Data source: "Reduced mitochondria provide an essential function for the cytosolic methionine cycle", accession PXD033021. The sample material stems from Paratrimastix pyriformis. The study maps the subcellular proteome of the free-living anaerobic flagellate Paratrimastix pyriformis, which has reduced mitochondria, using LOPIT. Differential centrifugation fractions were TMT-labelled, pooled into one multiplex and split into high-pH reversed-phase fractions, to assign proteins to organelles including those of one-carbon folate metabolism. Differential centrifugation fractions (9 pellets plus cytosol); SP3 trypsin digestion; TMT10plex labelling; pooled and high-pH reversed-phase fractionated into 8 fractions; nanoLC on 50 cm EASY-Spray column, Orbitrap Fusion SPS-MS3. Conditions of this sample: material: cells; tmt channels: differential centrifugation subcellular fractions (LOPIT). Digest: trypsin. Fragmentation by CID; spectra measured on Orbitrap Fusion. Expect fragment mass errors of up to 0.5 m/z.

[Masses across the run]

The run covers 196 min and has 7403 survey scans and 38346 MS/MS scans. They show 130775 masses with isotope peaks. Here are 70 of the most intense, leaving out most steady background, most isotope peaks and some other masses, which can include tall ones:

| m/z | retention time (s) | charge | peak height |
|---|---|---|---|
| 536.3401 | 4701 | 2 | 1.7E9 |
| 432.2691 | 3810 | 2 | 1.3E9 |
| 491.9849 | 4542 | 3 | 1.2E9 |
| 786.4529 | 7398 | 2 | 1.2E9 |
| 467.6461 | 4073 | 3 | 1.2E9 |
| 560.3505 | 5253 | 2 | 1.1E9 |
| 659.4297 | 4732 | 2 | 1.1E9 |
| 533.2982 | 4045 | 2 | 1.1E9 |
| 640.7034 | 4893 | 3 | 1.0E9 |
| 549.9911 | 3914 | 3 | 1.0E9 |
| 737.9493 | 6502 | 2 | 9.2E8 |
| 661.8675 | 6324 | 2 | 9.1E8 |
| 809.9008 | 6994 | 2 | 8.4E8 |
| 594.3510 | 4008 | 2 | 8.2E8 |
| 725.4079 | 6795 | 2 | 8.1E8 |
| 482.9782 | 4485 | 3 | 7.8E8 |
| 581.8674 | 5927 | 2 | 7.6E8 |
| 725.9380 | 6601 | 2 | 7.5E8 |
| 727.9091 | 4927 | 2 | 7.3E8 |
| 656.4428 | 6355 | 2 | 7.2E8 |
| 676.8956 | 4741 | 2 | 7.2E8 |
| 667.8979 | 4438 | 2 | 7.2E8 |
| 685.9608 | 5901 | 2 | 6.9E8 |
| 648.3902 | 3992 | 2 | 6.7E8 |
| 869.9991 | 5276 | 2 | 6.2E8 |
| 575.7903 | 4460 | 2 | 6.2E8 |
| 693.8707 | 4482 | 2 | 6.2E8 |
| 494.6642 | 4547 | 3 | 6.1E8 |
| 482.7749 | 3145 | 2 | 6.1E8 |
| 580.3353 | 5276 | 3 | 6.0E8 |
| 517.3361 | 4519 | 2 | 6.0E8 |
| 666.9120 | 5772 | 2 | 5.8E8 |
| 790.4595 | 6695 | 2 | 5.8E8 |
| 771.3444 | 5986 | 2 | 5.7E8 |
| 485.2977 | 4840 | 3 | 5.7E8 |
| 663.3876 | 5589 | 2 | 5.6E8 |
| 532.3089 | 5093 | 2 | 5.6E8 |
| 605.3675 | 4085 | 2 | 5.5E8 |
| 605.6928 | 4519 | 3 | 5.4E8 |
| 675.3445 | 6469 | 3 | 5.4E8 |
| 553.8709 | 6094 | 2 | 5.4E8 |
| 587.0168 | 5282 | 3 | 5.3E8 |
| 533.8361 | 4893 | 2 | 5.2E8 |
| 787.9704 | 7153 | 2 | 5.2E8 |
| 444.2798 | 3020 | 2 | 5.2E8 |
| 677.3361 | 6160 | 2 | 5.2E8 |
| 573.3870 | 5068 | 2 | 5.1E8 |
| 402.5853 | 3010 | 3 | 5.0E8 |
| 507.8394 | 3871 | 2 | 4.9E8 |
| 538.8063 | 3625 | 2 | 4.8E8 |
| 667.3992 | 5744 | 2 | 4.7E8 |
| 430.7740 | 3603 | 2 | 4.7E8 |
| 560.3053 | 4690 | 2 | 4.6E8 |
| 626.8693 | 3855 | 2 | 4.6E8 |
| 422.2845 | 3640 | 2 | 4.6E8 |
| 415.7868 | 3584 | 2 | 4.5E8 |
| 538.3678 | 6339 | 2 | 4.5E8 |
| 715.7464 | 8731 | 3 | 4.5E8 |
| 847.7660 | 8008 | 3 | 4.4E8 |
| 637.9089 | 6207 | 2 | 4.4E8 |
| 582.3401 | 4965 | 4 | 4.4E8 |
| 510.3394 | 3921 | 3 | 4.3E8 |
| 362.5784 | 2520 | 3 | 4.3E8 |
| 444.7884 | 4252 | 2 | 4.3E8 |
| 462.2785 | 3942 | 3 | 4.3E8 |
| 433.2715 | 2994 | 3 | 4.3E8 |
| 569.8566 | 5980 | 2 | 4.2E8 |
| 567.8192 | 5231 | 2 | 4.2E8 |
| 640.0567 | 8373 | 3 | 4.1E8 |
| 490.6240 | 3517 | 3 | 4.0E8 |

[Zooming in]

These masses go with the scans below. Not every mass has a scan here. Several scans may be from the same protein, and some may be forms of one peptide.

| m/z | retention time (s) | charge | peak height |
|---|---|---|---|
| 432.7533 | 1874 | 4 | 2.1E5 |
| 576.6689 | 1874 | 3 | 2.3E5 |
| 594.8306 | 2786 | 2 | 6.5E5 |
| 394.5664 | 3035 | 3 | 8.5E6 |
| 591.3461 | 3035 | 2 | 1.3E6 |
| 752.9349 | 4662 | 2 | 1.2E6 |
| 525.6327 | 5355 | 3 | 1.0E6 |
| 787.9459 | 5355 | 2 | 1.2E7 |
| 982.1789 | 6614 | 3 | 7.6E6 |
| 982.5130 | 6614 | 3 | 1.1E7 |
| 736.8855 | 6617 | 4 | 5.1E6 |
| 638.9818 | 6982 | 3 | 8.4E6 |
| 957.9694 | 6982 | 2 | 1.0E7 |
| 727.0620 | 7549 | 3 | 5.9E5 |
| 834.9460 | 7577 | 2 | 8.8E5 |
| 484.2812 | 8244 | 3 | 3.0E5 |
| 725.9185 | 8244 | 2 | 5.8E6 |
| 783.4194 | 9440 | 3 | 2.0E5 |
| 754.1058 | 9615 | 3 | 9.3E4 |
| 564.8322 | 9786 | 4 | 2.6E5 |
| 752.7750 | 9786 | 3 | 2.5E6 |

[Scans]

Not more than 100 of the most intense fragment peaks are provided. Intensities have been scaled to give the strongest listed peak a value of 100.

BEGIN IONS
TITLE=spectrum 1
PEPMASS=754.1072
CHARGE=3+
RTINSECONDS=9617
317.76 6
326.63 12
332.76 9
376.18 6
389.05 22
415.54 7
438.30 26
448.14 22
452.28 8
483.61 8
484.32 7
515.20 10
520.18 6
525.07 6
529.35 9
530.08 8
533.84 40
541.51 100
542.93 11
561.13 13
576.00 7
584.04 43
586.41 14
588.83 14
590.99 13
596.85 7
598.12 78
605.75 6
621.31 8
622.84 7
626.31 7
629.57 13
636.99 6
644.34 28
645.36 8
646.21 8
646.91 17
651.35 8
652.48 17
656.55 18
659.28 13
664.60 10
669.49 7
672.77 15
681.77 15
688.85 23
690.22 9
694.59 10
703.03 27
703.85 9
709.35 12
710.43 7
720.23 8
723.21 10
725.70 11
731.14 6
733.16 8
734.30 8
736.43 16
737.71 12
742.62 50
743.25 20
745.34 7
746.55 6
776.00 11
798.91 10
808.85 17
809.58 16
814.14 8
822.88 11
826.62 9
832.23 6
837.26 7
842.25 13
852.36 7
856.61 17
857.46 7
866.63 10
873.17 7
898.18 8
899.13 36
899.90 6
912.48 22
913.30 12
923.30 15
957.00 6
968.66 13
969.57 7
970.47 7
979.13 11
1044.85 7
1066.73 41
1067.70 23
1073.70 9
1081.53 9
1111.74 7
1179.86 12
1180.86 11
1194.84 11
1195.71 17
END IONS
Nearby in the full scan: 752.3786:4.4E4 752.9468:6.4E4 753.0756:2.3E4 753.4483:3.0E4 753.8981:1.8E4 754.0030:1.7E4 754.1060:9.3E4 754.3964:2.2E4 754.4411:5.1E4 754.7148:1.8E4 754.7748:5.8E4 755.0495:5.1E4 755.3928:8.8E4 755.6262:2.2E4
Proposed peptides: {"[+229.1629]-AHPQLW[+3.9949]DLPIVLDILQR": 0.90}
Source protein: Eukaryotic translation initiation factor 3 subunit L (PAPYR_6321, A0ABQ8UFM6)
Interpreted peaks:
529.35	y4
644.34	y5
856.61	y7
1066.73	y9
533.84	y9 2+
1179.86	y10
742.62	y12 2+
438.30	b2
389.05	b5 2+
1081.53	b7
541.51	b7 2+
1194.84	b8
598.12	b8 2+
703.03	b10 2+
866.63	b13 2+
923.30	b14 2+
626.31	y5-H2O
857.46	y7 isotope
1067.70	y9 isotope
1180.86	y10 isotope

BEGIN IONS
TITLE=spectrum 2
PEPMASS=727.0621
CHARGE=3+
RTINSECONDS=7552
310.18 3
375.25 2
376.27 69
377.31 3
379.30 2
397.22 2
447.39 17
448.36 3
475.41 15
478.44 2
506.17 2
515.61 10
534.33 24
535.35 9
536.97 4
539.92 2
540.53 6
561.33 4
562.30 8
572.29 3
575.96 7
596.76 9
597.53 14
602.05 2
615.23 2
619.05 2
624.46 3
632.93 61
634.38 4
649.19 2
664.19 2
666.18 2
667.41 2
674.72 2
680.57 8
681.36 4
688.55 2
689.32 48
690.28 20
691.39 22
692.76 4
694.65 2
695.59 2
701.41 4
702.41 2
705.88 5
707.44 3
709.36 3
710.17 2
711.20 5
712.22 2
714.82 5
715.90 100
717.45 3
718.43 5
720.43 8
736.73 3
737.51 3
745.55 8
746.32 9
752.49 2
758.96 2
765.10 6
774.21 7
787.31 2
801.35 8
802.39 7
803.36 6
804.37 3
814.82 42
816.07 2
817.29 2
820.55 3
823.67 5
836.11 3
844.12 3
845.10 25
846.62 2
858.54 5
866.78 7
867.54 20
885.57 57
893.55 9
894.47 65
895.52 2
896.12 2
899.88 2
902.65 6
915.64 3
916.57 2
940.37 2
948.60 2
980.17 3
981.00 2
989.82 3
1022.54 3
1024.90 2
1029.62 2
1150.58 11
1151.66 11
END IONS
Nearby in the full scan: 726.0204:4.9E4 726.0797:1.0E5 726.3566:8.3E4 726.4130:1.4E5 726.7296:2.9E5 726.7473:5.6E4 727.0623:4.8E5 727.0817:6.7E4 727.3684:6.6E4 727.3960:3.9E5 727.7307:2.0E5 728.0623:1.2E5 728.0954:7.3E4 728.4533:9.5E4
Proposed peptides: {"[+229.1629]-MC[+57.0215]C[+57.0215]LEVGAPLVSVSAK[+229.1629]": 0.99}
Source protein: Dynein light intermediate chain (PAPYR_3494, A0ABQ8UMP4)
Interpreted peaks:
376.27	y1
447.39	y2
534.33	y3
720.43	y5
1029.62	y8
515.61	y8 2+
1022.54	b6
1150.58	b8
801.35	y6-H2O
893.55	b15-H2O 2+
377.31	y1 isotope
448.36	y2 isotope
535.35	y3 isotope

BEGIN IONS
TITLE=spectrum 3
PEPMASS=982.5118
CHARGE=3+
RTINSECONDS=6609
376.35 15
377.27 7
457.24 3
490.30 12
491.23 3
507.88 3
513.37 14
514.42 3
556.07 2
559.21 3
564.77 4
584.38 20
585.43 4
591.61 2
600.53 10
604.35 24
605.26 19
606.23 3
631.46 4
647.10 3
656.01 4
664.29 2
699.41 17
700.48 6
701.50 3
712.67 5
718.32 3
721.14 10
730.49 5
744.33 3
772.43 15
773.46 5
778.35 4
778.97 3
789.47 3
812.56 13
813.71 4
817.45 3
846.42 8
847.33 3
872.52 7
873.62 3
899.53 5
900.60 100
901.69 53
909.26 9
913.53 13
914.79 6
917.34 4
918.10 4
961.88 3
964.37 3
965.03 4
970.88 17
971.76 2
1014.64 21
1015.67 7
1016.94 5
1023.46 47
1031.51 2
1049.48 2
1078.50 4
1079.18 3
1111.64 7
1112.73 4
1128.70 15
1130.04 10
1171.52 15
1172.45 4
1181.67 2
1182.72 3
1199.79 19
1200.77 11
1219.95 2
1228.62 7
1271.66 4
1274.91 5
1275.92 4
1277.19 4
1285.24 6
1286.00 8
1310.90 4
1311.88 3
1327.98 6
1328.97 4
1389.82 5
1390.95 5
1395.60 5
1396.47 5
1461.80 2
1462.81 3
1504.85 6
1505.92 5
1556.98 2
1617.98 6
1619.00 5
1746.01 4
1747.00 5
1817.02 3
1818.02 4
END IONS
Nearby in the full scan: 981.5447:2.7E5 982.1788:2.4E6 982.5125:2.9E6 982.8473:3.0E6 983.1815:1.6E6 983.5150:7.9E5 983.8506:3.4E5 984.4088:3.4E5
Proposed peptides: {"[+229.1629]-FINPAQPN[+0.9840]YDDLQANTTLDAHK[+229.1629]": 0.45, "[+229.1629]-FINPAQPNYDDLQANTTLDAHK[+229.1629] selected as M+1": 0.20, "[+229.1629]-FINPAQPNYDDLQ[+0.9840]ANTTLDAHK[+229.1629]": 0.15, "[+229.1629]-FINPAQPNYDDLQAN[+0.9840]TTLDAHK[+229.1629]": 0.05, "anything else": 0.15}
Source protein: Eukaryotic translation initiation factor 3 subunit L (PAPYR_6321, A0ABQ8UFM6)
Interpreted peaks (best match):
376.35	y1
513.37	y2
584.38	y3
699.41	y4
812.56	y5
913.53	y6
1014.64	y7
507.88	y7 2+
1128.70	y8
1199.79	y9
600.53	y9 2+
721.14	y11 2+
1023.46	y16 2+
1171.52	y19 2+
1228.62	y20 2+
1285.24	y21 2+
490.30	b2
604.35	b3
772.43	b5
1747.00	b13
1286.00	b21 2+
1111.64	y8-NH3
900.60	b6 or b14-H2O 2+
909.26	b14 2+ or y14-NH3 2+
491.23	b2 isotope
514.42	y2 isotope
585.43	y3 isotope
700.48	y4 isotope
773.46	b5 isotope
813.71	y5 isotope
1015.67	y7 isotope
1200.77	y9 isotope

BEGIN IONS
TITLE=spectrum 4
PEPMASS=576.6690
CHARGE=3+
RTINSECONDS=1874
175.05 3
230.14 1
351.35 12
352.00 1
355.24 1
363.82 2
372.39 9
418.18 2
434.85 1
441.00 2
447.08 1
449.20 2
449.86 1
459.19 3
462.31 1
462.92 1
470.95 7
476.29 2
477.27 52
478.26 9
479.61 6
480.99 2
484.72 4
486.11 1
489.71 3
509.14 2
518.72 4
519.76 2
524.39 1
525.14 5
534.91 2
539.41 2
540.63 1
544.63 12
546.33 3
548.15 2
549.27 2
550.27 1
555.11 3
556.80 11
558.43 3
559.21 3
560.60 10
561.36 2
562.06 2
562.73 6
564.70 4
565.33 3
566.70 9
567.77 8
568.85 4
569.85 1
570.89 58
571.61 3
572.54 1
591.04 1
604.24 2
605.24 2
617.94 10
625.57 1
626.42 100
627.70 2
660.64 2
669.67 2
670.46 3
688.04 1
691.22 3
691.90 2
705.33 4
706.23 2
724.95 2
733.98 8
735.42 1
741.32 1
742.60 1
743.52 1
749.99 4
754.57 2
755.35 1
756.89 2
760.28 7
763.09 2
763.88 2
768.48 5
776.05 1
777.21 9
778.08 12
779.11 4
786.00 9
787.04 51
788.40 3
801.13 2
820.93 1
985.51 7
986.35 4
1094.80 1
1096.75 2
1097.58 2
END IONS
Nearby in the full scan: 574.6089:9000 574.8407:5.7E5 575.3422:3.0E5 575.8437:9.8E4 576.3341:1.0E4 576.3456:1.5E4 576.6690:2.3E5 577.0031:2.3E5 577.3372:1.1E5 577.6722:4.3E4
Proposed peptides: {"[+229.1629]-K[+229.1629]RPGAPADSAGSR": 0.95}
Source protein: Dynein light intermediate chain (PAPYR_3494, A0ABQ8UMP4)
Interpreted peaks:
175.05	y1
477.27	y5
760.28	y8
985.51	y11
571.61	y12 2+
626.42	b8 2+
733.98	b11 2+
777.21	b12 2+
459.19	y5-H2O
570.89	p-H2O 3+
478.26	y5 isotope
986.35	y11 isotope

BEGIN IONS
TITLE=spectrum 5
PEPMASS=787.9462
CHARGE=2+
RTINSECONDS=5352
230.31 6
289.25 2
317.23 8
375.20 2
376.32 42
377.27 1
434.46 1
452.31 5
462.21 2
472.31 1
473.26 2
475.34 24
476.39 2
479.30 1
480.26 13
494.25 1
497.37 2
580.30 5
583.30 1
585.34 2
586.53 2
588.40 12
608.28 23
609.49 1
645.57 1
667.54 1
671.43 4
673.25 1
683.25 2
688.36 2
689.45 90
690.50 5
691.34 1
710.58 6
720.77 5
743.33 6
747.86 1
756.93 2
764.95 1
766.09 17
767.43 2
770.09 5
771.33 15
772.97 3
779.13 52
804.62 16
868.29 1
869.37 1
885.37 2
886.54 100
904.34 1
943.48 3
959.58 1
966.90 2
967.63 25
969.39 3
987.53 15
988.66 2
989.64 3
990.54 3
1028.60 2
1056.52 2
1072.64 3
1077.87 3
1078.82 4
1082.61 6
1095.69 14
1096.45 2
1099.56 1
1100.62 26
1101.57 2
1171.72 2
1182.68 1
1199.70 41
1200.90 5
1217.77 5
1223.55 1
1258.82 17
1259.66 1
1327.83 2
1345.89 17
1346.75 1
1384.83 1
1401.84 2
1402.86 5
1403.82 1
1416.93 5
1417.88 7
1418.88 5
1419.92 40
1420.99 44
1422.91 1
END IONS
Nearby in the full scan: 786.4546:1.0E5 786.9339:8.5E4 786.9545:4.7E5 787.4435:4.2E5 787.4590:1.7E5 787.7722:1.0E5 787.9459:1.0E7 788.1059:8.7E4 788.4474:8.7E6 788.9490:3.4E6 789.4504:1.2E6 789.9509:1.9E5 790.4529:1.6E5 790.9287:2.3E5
Proposed peptides: {"[+229.1629]-SYQYDTLVK[+229.1629]": 0.99}
Source protein: Eukaryotic translation initiation factor 3 subunit L (PAPYR_6321, A0ABQ8UFM6)
Interpreted peaks:
376.32	y1
475.34	y2
588.40	y3
689.45	y4
804.62	y5
967.63	y6
1095.69	y7
1258.82	y8
317.23	b1
480.26	b2
608.28	b3
771.33	b4
886.54	b5
987.53	b6
1100.62	b7
1199.70	b8
671.43	y4-H2O
969.39	b6-H2O
1082.61	b7-H2O
289.25	a1
452.31	a2
580.30	a3
1072.64	a7
1171.72	a8
779.13	p-H2O 2+
377.27	y1 isotope
476.39	y2 isotope
690.50	y4 isotope
988.66	b6 isotope
1101.57	b7 isotope
1200.90	b8 isotope
1259.66	y8 isotope

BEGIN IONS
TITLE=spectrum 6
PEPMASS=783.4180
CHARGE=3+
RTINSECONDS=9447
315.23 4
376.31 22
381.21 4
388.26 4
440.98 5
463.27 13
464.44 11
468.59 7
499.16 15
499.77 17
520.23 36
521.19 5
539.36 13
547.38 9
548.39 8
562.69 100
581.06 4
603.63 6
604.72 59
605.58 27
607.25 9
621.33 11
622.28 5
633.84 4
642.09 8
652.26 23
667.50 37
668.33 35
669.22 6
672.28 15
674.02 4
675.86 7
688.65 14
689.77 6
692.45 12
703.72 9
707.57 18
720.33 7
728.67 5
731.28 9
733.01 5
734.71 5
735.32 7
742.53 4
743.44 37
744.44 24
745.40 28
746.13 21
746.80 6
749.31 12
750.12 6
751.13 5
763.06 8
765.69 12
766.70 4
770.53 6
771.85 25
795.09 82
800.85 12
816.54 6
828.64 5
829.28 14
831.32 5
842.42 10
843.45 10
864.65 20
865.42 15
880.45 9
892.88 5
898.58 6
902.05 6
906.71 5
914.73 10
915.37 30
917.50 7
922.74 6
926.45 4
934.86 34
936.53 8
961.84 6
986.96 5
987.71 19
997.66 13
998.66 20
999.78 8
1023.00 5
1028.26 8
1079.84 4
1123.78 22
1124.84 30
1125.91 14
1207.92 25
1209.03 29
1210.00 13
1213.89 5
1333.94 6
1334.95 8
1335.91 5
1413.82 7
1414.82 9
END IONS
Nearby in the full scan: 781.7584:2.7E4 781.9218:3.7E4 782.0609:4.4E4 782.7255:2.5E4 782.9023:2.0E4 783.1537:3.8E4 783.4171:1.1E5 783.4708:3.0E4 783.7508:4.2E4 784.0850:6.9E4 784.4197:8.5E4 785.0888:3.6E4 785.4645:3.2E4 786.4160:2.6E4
Proposed peptides: {"[+229.1629]-AFVYGLFDAEAWGATGSK[+229.1629]": 0.99}
Source protein: Nicastrin (PAPYR_5294, A0ABQ8UHS9)
Interpreted peaks:
376.31	y1
463.27	y2
520.23	y3
621.33	y4
692.45	y5
749.31	y6
547.38	b3
880.45	b6
607.25	b9 2+
672.28	b10 2+
1413.82	b11
707.57	b11 2+
800.85	b12 2+
829.28	b13 2+
864.65	b14 2+
915.37	b15 2+
986.96	b17 2+
917.50	y7-H2O
934.86	b16-H2O 2+
521.19	y3 isotope
622.28	y4 isotope
750.12	y6 isotope

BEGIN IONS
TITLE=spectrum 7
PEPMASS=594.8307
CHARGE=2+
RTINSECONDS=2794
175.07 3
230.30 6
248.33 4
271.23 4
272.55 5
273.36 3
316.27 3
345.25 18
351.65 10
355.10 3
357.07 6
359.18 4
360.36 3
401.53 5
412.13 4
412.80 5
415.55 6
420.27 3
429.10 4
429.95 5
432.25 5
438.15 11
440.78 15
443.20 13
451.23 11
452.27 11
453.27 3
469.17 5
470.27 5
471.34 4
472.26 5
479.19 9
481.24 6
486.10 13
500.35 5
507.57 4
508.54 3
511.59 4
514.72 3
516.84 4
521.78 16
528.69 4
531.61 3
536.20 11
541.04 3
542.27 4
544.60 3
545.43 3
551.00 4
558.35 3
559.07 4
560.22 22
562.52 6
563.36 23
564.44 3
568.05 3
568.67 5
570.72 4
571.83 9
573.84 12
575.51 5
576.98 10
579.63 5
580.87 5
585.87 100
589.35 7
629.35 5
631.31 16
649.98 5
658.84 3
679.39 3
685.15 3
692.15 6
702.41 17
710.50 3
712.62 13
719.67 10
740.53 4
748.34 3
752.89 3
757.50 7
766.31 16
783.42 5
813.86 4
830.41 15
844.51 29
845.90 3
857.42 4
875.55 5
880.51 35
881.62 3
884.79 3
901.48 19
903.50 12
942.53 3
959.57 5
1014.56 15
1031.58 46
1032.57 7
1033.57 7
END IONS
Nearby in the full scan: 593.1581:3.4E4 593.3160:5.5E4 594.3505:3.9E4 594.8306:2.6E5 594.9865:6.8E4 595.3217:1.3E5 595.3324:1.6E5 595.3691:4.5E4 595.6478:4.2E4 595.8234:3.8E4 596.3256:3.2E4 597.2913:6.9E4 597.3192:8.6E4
Proposed peptides: {"[+229.1629]-DSQAAQALR": 0.99}
Source protein: Uncharacterized protein (PAPYR_731, A0ABQ8UUB5)
Interpreted peaks:
175.07	y1
359.18	y3
558.35	y5
629.35	y6
757.50	y7
844.51	y8
345.25	b1
432.25	b2
560.22	b3
631.31	b4
702.41	b5
830.41	b6
901.48	b7
1014.56	b8
271.23	y2-NH3
470.27	y4-NH3
542.27	b3-H2O
585.87	p-H2O 2+

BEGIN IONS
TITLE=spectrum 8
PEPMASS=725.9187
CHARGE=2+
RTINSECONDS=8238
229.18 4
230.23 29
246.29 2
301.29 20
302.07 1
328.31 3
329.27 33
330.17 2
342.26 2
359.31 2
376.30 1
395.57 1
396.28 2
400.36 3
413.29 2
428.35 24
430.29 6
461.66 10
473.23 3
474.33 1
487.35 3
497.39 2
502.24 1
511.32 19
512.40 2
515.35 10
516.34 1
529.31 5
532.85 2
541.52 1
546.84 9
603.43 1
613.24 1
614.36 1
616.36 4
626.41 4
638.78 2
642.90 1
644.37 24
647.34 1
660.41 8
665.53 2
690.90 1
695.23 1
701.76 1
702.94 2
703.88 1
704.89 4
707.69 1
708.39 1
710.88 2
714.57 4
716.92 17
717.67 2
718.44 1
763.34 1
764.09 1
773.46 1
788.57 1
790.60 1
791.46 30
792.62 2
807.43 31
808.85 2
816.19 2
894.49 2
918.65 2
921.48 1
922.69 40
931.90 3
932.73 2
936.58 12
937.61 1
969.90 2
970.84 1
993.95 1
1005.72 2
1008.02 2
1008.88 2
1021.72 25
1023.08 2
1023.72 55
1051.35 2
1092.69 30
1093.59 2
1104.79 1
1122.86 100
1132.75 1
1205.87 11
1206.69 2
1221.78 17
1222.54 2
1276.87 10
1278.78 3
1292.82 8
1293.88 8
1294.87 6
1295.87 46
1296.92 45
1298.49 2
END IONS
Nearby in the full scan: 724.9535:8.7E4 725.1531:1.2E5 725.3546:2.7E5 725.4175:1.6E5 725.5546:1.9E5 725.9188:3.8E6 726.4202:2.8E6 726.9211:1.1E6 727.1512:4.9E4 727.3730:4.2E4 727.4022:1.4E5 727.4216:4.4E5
Proposed peptides: {"[+229.1629]-VVSEFMVALAR": 0.99}
Source protein: Eukaryotic translation initiation factor 3 subunit L (PAPYR_6321, A0ABQ8UFM6)
Interpreted peaks:
430.29	y4
529.31	y5
660.41	y6
807.43	y7
936.58	y8
1023.72	y9
1122.86	y10
329.27	b1
428.35	b2
515.35	b3
644.37	b4
791.46	b5
922.69	b6
1021.72	b7
1092.69	b8
1205.87	b9
1276.87	b10
229.18	y2-NH3
342.26	y3-NH3
413.29	y4-NH3
497.39	b3-H2O
626.41	b4-H2O
301.29	a1
400.36	a2
487.35	a3
616.36	a4
894.49	a6
716.92	p-H2O 2+
516.34	b3 isotope
792.62	b5 isotope
937.61	y8 isotope
1093.59	b8 isotope
1206.69	b9 isotope

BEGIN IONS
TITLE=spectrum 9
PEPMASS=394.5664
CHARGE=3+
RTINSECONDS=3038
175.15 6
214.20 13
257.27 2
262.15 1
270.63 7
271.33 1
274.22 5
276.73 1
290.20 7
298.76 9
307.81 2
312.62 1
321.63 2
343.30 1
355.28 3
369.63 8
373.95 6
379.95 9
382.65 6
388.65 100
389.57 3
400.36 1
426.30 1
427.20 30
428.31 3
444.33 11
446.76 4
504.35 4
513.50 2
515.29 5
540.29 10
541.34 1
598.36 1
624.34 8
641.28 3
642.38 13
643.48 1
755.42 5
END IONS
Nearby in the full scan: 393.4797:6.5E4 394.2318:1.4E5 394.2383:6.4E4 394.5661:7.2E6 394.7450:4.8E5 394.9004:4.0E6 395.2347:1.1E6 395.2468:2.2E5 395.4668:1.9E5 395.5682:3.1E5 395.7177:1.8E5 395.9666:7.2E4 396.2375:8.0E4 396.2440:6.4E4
Proposed peptides: {"[+229.1629]-LTPTIHDR": 0.99}
Source protein: Eukaryotic translation initiation factor 3 subunit L (PAPYR_6321, A0ABQ8UFM6)
Interpreted peaks:
175.15	y1
290.20	y2
427.20	y3
214.20	y3 2+
540.29	y4
270.63	y4 2+
641.28	y5
343.30	b1
444.33	b2
642.38	b4
755.42	b5
446.76	b6 2+
504.35	b7 2+
388.65	p-H2O 3+
428.31	y3 isotope
643.48	b4 isotope

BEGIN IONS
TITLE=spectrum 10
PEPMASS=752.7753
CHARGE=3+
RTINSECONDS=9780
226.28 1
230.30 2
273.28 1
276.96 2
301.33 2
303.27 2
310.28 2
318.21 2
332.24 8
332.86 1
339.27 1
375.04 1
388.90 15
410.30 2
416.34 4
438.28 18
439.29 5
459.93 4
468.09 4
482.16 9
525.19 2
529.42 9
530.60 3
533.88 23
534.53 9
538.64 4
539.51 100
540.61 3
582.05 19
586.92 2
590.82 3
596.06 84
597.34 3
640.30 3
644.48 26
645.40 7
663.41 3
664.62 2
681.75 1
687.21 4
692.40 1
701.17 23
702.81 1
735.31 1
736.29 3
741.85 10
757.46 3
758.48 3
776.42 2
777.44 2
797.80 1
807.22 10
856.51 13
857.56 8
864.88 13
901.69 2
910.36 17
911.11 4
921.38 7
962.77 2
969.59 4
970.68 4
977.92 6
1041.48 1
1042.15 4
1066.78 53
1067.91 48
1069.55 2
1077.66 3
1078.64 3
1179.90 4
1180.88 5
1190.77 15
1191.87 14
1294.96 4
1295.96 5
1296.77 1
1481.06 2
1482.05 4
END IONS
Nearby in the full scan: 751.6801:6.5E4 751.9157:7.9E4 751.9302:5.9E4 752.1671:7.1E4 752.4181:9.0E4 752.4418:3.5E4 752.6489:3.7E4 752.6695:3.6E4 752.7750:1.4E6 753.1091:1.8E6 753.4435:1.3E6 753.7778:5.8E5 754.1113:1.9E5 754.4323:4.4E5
Relative to scan 1, this peptide measures about 4.00 Da lighter. Shared peaks include scan 1's b2, b5 2+, y4, y5, y7, y9, y9 2+ and y10. Moved by the same mass, divided by the ion's charge: that scan's b7 to 1077.66, b7 2+ to 539.51, b8 to 1190.77, b8 2+ to 596.06, b10 2+ to 701.17.
Proposed peptides: {"[+229.1629]-AHPQLWDLPIVLDILQR": 0.99}
Source protein: Eukaryotic translation initiation factor 3 subunit L (PAPYR_6321, A0ABQ8UFM6)
Interpreted peaks:
303.27	y2
416.34	y3
529.42	y4
644.48	y5
757.46	y6
856.51	y7
1066.78	y9
533.88	y9 2+
1179.90	y10
1294.96	y11
910.36	y15 2+
301.33	b1
438.28	b2
663.41	b4
332.24	b4 2+
776.42	b5
388.90	b5 2+
482.16	b6 2+
1077.66	b7
539.51	b7 2+
1190.77	b8
596.06	b8 2+
701.17	b10 2+
807.22	b12 2+
864.88	b13 2+
921.38	b14 2+
977.92	b15 2+
586.92	b8-H2O 2+
410.30	a2
741.85	b11-H2O 2+ or b11-NH3 2+
439.29	b2 isotope
530.60	y4 isotope
857.56	y7 isotope
1078.64	b7 isotope
1191.87	b8 isotope

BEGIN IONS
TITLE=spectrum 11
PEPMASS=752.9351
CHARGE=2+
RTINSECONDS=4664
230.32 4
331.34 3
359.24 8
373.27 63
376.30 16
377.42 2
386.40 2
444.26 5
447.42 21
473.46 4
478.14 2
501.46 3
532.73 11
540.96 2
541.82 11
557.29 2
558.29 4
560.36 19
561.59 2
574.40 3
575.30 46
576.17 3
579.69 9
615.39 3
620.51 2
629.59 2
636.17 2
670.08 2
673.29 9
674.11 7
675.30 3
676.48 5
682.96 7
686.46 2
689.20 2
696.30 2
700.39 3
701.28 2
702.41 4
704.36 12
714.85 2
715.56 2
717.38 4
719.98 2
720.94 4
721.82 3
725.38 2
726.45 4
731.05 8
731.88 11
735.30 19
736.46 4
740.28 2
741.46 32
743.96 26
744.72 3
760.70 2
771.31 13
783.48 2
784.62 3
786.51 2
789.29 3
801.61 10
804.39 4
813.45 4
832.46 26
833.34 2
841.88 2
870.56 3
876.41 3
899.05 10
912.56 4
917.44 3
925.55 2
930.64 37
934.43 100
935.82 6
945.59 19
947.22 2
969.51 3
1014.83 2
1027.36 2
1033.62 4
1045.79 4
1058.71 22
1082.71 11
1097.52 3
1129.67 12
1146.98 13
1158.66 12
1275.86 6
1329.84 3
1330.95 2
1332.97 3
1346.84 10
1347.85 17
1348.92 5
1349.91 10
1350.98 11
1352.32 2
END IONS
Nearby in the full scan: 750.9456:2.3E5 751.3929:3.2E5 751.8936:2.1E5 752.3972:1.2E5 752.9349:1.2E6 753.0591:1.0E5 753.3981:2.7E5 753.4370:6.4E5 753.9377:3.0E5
Proposed peptides: {"[+229.1629]-ETDEQIIAK[+229.1629]": 0.99}
Source protein: Coiled-coil flagellar protein (PAPYR_4913, A0ABQ8UIR1)
Interpreted peaks:
376.30	y1
447.42	y2
560.36	y3
801.61	y5
930.64	y6
1045.79	y7
359.24	b1
575.30	b3
704.36	b4
832.46	b5
945.59	b6
1058.71	b7
1129.67	b8
784.62	y5-NH3
912.56	y6-H2O
331.34	a1
743.96	p-H2O 2+
377.42	y1 isotope
576.17	b3 isotope
833.34	b5 isotope

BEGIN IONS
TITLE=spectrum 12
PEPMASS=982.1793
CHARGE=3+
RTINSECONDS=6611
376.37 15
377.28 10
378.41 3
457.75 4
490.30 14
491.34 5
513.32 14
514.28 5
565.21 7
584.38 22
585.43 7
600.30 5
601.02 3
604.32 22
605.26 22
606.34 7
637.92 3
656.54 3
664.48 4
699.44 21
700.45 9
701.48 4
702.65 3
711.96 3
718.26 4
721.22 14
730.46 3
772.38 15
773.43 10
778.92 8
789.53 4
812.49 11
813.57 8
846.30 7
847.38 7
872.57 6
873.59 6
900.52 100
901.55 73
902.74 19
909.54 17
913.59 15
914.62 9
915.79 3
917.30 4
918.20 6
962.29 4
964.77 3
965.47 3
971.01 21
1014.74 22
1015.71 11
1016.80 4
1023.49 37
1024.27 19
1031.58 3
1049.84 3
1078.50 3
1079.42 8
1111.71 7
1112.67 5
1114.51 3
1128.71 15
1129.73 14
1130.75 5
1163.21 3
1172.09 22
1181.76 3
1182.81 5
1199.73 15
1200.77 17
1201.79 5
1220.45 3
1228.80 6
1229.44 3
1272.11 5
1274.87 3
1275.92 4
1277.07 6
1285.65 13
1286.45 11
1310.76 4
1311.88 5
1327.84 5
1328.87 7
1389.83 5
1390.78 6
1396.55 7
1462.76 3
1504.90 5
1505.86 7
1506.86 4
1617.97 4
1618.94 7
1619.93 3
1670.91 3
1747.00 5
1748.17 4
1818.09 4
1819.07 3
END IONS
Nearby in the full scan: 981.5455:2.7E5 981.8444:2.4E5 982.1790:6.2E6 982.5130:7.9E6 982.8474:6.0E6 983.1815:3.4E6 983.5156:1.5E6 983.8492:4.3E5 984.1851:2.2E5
Proposed peptides: {"[+229.1629]-FINPAQPNYDDLQANTTLDAHK[+229.1629]": 0.99}
Source protein: Eukaryotic translation initiation factor 3 subunit L (PAPYR_6321, A0ABQ8UFM6)
Interpreted peaks:
376.37	y1
513.32	y2
584.38	y3
699.44	y4
812.49	y5
913.59	y6
1128.71	y8
1199.73	y9
600.30	y9 2+
1327.84	y10
721.22	y11 2+
1670.91	y13
1023.49	y16 2+
490.30	b2
604.32	b3
772.38	b5
900.52	b6
1111.71	b8
1389.83	b10
1617.97	b12
1172.09	b19-H2O 2+
872.57	a6
1014.74	y7 or y16-NH3 2+
491.34	b2 isotope
514.28	y2 isotope
585.43	y3 isotope
700.45	y4 isotope
813.57	y5 isotope
901.55	b6 isotope
914.62	y6 isotope
1112.67	b8 isotope
1390.78	b10 isotope

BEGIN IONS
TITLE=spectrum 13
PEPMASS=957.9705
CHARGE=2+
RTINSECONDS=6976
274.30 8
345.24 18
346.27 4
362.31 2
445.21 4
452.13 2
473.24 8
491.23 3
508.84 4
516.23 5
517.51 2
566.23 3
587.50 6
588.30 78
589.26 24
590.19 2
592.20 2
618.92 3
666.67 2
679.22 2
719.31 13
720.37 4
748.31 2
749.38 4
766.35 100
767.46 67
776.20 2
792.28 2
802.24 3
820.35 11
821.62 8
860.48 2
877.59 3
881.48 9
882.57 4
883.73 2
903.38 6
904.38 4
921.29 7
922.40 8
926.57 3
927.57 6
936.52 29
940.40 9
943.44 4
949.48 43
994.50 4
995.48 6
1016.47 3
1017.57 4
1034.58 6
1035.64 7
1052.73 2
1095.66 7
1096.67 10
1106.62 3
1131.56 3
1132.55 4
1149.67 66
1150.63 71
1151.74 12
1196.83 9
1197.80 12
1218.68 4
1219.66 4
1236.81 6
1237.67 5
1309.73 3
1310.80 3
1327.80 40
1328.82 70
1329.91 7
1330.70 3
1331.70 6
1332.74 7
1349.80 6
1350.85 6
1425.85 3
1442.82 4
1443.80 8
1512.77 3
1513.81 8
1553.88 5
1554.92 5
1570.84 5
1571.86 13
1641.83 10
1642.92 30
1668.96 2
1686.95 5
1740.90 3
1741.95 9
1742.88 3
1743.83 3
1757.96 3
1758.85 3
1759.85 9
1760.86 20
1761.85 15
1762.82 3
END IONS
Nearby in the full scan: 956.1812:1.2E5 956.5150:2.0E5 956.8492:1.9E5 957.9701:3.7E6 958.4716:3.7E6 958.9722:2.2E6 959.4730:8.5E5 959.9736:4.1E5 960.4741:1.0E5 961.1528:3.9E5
Proposed peptides: {"[+229.1629]-DQDMTTLDSLYEVR": 0.99}
Source protein: Eukaryotic translation initiation factor 3 subunit L (PAPYR_6321, A0ABQ8UFM6)
Interpreted peaks:
274.30	y2
566.23	y4
679.22	y5
766.35	y6
881.48	y7
994.50	y8
1095.66	y9
1196.83	y10
1327.80	y11
1442.82	y12
1570.84	y13
345.24	b1
473.24	b2
588.30	b3
719.31	b4
820.35	b5
1034.58	b7
1149.67	b8
1349.80	b10
1512.77	b11
1641.83	b12
1740.90	b13
749.38	y6-NH3
1309.73	y11-H2O
903.38	b6-H2O
1016.47	b7-H2O
1017.57	b7-NH3
1131.56	b8-H2O
1132.55	b8-NH3
1218.68	b9-H2O
1219.66	b9-NH3
1331.70	b10-H2O
1332.74	b10-NH3
445.21	a2
589.26	b3 isotope
720.37	b4 isotope
882.57	y7 isotope

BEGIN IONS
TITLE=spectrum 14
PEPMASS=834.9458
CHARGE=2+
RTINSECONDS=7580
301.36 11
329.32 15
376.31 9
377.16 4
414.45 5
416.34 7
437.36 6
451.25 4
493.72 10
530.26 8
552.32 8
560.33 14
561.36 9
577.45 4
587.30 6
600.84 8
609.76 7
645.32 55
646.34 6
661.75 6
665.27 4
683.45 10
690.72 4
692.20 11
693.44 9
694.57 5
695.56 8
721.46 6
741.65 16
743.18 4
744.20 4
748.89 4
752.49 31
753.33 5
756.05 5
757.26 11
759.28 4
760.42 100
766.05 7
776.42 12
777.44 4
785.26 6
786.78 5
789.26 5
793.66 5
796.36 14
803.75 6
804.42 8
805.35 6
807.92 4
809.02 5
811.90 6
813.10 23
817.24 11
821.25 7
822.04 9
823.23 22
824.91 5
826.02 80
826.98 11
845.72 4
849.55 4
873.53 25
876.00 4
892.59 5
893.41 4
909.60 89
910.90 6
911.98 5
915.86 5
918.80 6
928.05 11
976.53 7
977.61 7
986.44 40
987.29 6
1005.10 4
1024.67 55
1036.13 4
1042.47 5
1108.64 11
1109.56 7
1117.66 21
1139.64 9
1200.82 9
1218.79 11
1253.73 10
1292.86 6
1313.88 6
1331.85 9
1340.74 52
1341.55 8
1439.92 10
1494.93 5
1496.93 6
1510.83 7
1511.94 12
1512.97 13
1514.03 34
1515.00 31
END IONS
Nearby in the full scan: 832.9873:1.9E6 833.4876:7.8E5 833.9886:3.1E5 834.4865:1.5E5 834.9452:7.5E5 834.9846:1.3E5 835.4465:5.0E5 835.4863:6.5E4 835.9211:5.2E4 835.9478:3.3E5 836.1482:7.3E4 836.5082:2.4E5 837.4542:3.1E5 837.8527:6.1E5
Proposed peptides: {"[+229.1629]-VSNDDLLMTLYR": 0.99}
Source protein: Eukaryotic translation initiation factor 3 subunit L (PAPYR_6321, A0ABQ8UFM6)
Interpreted peaks:
451.25	y3
552.32	y4
683.45	y5
796.36	y6
909.60	y7
1024.67	y8
1139.64	y9
1253.73	y10
1340.74	y11
329.32	b1
416.34	b2
645.32	b4
760.42	b5
873.53	b6
986.44	b7
1117.66	b8
1218.79	b9
1331.85	b10
1494.93	b11
892.59	y7-NH3
301.36	a1
826.02	p-H2O 2+
646.34	b4 isotope
987.29	b7 isotope
1341.55	y11 isotope

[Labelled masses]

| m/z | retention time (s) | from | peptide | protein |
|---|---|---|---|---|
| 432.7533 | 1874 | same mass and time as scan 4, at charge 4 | [+229.1629]-K[+229.1629]RPGAPADSAGSR | Dynein light intermediate chain (A0ABQ8UMP4) |
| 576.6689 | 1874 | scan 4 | [+229.1629]-K[+229.1629]RPGAPADSAGSR | Dynein light intermediate chain (A0ABQ8UMP4) |
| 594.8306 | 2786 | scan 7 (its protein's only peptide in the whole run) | [+229.1629]-DSQAAQALR | Uncharacterized protein (A0ABQ8UUB5) (rests on one peptide) |
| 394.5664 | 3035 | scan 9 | [+229.1629]-LTPTIHDR | Eukaryotic translation initiation factor 3 subunit L (A0ABQ8UFM6) |
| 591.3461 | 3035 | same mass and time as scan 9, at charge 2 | [+229.1629]-LTPTIHDR | Eukaryotic translation initiation factor 3 subunit L (A0ABQ8UFM6) |
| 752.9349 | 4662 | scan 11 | [+229.1629]-ETDEQIIAK[+229.1629] | Coiled-coil flagellar protein (A0ABQ8UIR1) |
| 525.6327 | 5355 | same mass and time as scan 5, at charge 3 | [+229.1629]-SYQYDTLVK[+229.1629] | Eukaryotic translation initiation factor 3 subunit L (A0ABQ8UFM6) |
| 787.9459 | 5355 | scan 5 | [+229.1629]-SYQYDTLVK[+229.1629] | Eukaryotic translation initiation factor 3 subunit L (A0ABQ8UFM6) |
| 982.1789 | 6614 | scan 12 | [+229.1629]-FINPAQPNYDDLQANTTLDAHK[+229.1629] | Eukaryotic translation initiation factor 3 subunit L (A0ABQ8UFM6) |
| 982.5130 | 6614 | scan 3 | [+229.1629]-FINPAQPN[+0.9840]YDDLQANTTLDAHK[+229.1629] (uncertain) | Eukaryotic translation initiation factor 3 subunit L (A0ABQ8UFM6) |
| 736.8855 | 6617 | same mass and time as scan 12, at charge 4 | [+229.1629]-FINPAQPNYDDLQANTTLDAHK[+229.1629] | Eukaryotic translation initiation factor 3 subunit L (A0ABQ8UFM6) |
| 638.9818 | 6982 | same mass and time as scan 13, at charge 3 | [+229.1629]-DQDMTTLDSLYEVR | Eukaryotic translation initiation factor 3 subunit L (A0ABQ8UFM6) |
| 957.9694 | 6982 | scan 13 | [+229.1629]-DQDMTTLDSLYEVR | Eukaryotic translation initiation factor 3 subunit L (A0ABQ8UFM6) |
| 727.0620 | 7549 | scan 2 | [+229.1629]-MC[+57.0215]C[+57.0215]LEVGAPLVSVSAK[+229.1629] | Dynein light intermediate chain (A0ABQ8UMP4) |
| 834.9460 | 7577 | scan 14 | [+229.1629]-VSNDDLLMTLYR | Eukaryotic translation initiation factor 3 subunit L (A0ABQ8UFM6) |
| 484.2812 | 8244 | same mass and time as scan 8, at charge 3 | [+229.1629]-VVSEFMVALAR | Eukaryotic translation initiation factor 3 subunit L (A0ABQ8UFM6) |
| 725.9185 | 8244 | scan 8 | [+229.1629]-VVSEFMVALAR | Eukaryotic translation initiation factor 3 subunit L (A0ABQ8UFM6) |
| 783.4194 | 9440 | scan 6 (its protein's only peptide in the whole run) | [+229.1629]-AFVYGLFDAEAWGATGSK[+229.1629] | Nicastrin (A0ABQ8UHS9) (rests on one peptide) |
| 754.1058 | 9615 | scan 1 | [+229.1629]-AHPQLW[+3.9949]DLPIVLDILQR | Eukaryotic translation initiation factor 3 subunit L (A0ABQ8UFM6) |
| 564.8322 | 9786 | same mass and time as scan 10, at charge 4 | [+229.1629]-AHPQLWDLPIVLDILQR | Eukaryotic translation initiation factor 3 subunit L (A0ABQ8UFM6) |
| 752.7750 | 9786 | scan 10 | [+229.1629]-AHPQLWDLPIVLDILQR | Eukaryotic translation initiation factor 3 subunit L (A0ABQ8UFM6) |

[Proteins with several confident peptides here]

- Scans 1, 3, 5, 8, 9, 10, 12, 13 and 14: 7 peptides of Eukaryotic translation initiation factor 3 subunit L (PAPYR_6321, A0ABQ8UFM6). These scans cover residues 24-34, 38-51, 75-86, 97-104, 166-182, 298-306 and 364-385 of its 535 residues.
- Scans 2 and 4: 2 peptides of Dynein light intermediate chain (PAPYR_3494, A0ABQ8UMP4). These scans cover residues 16-28 and 259-274 of its 497 residues.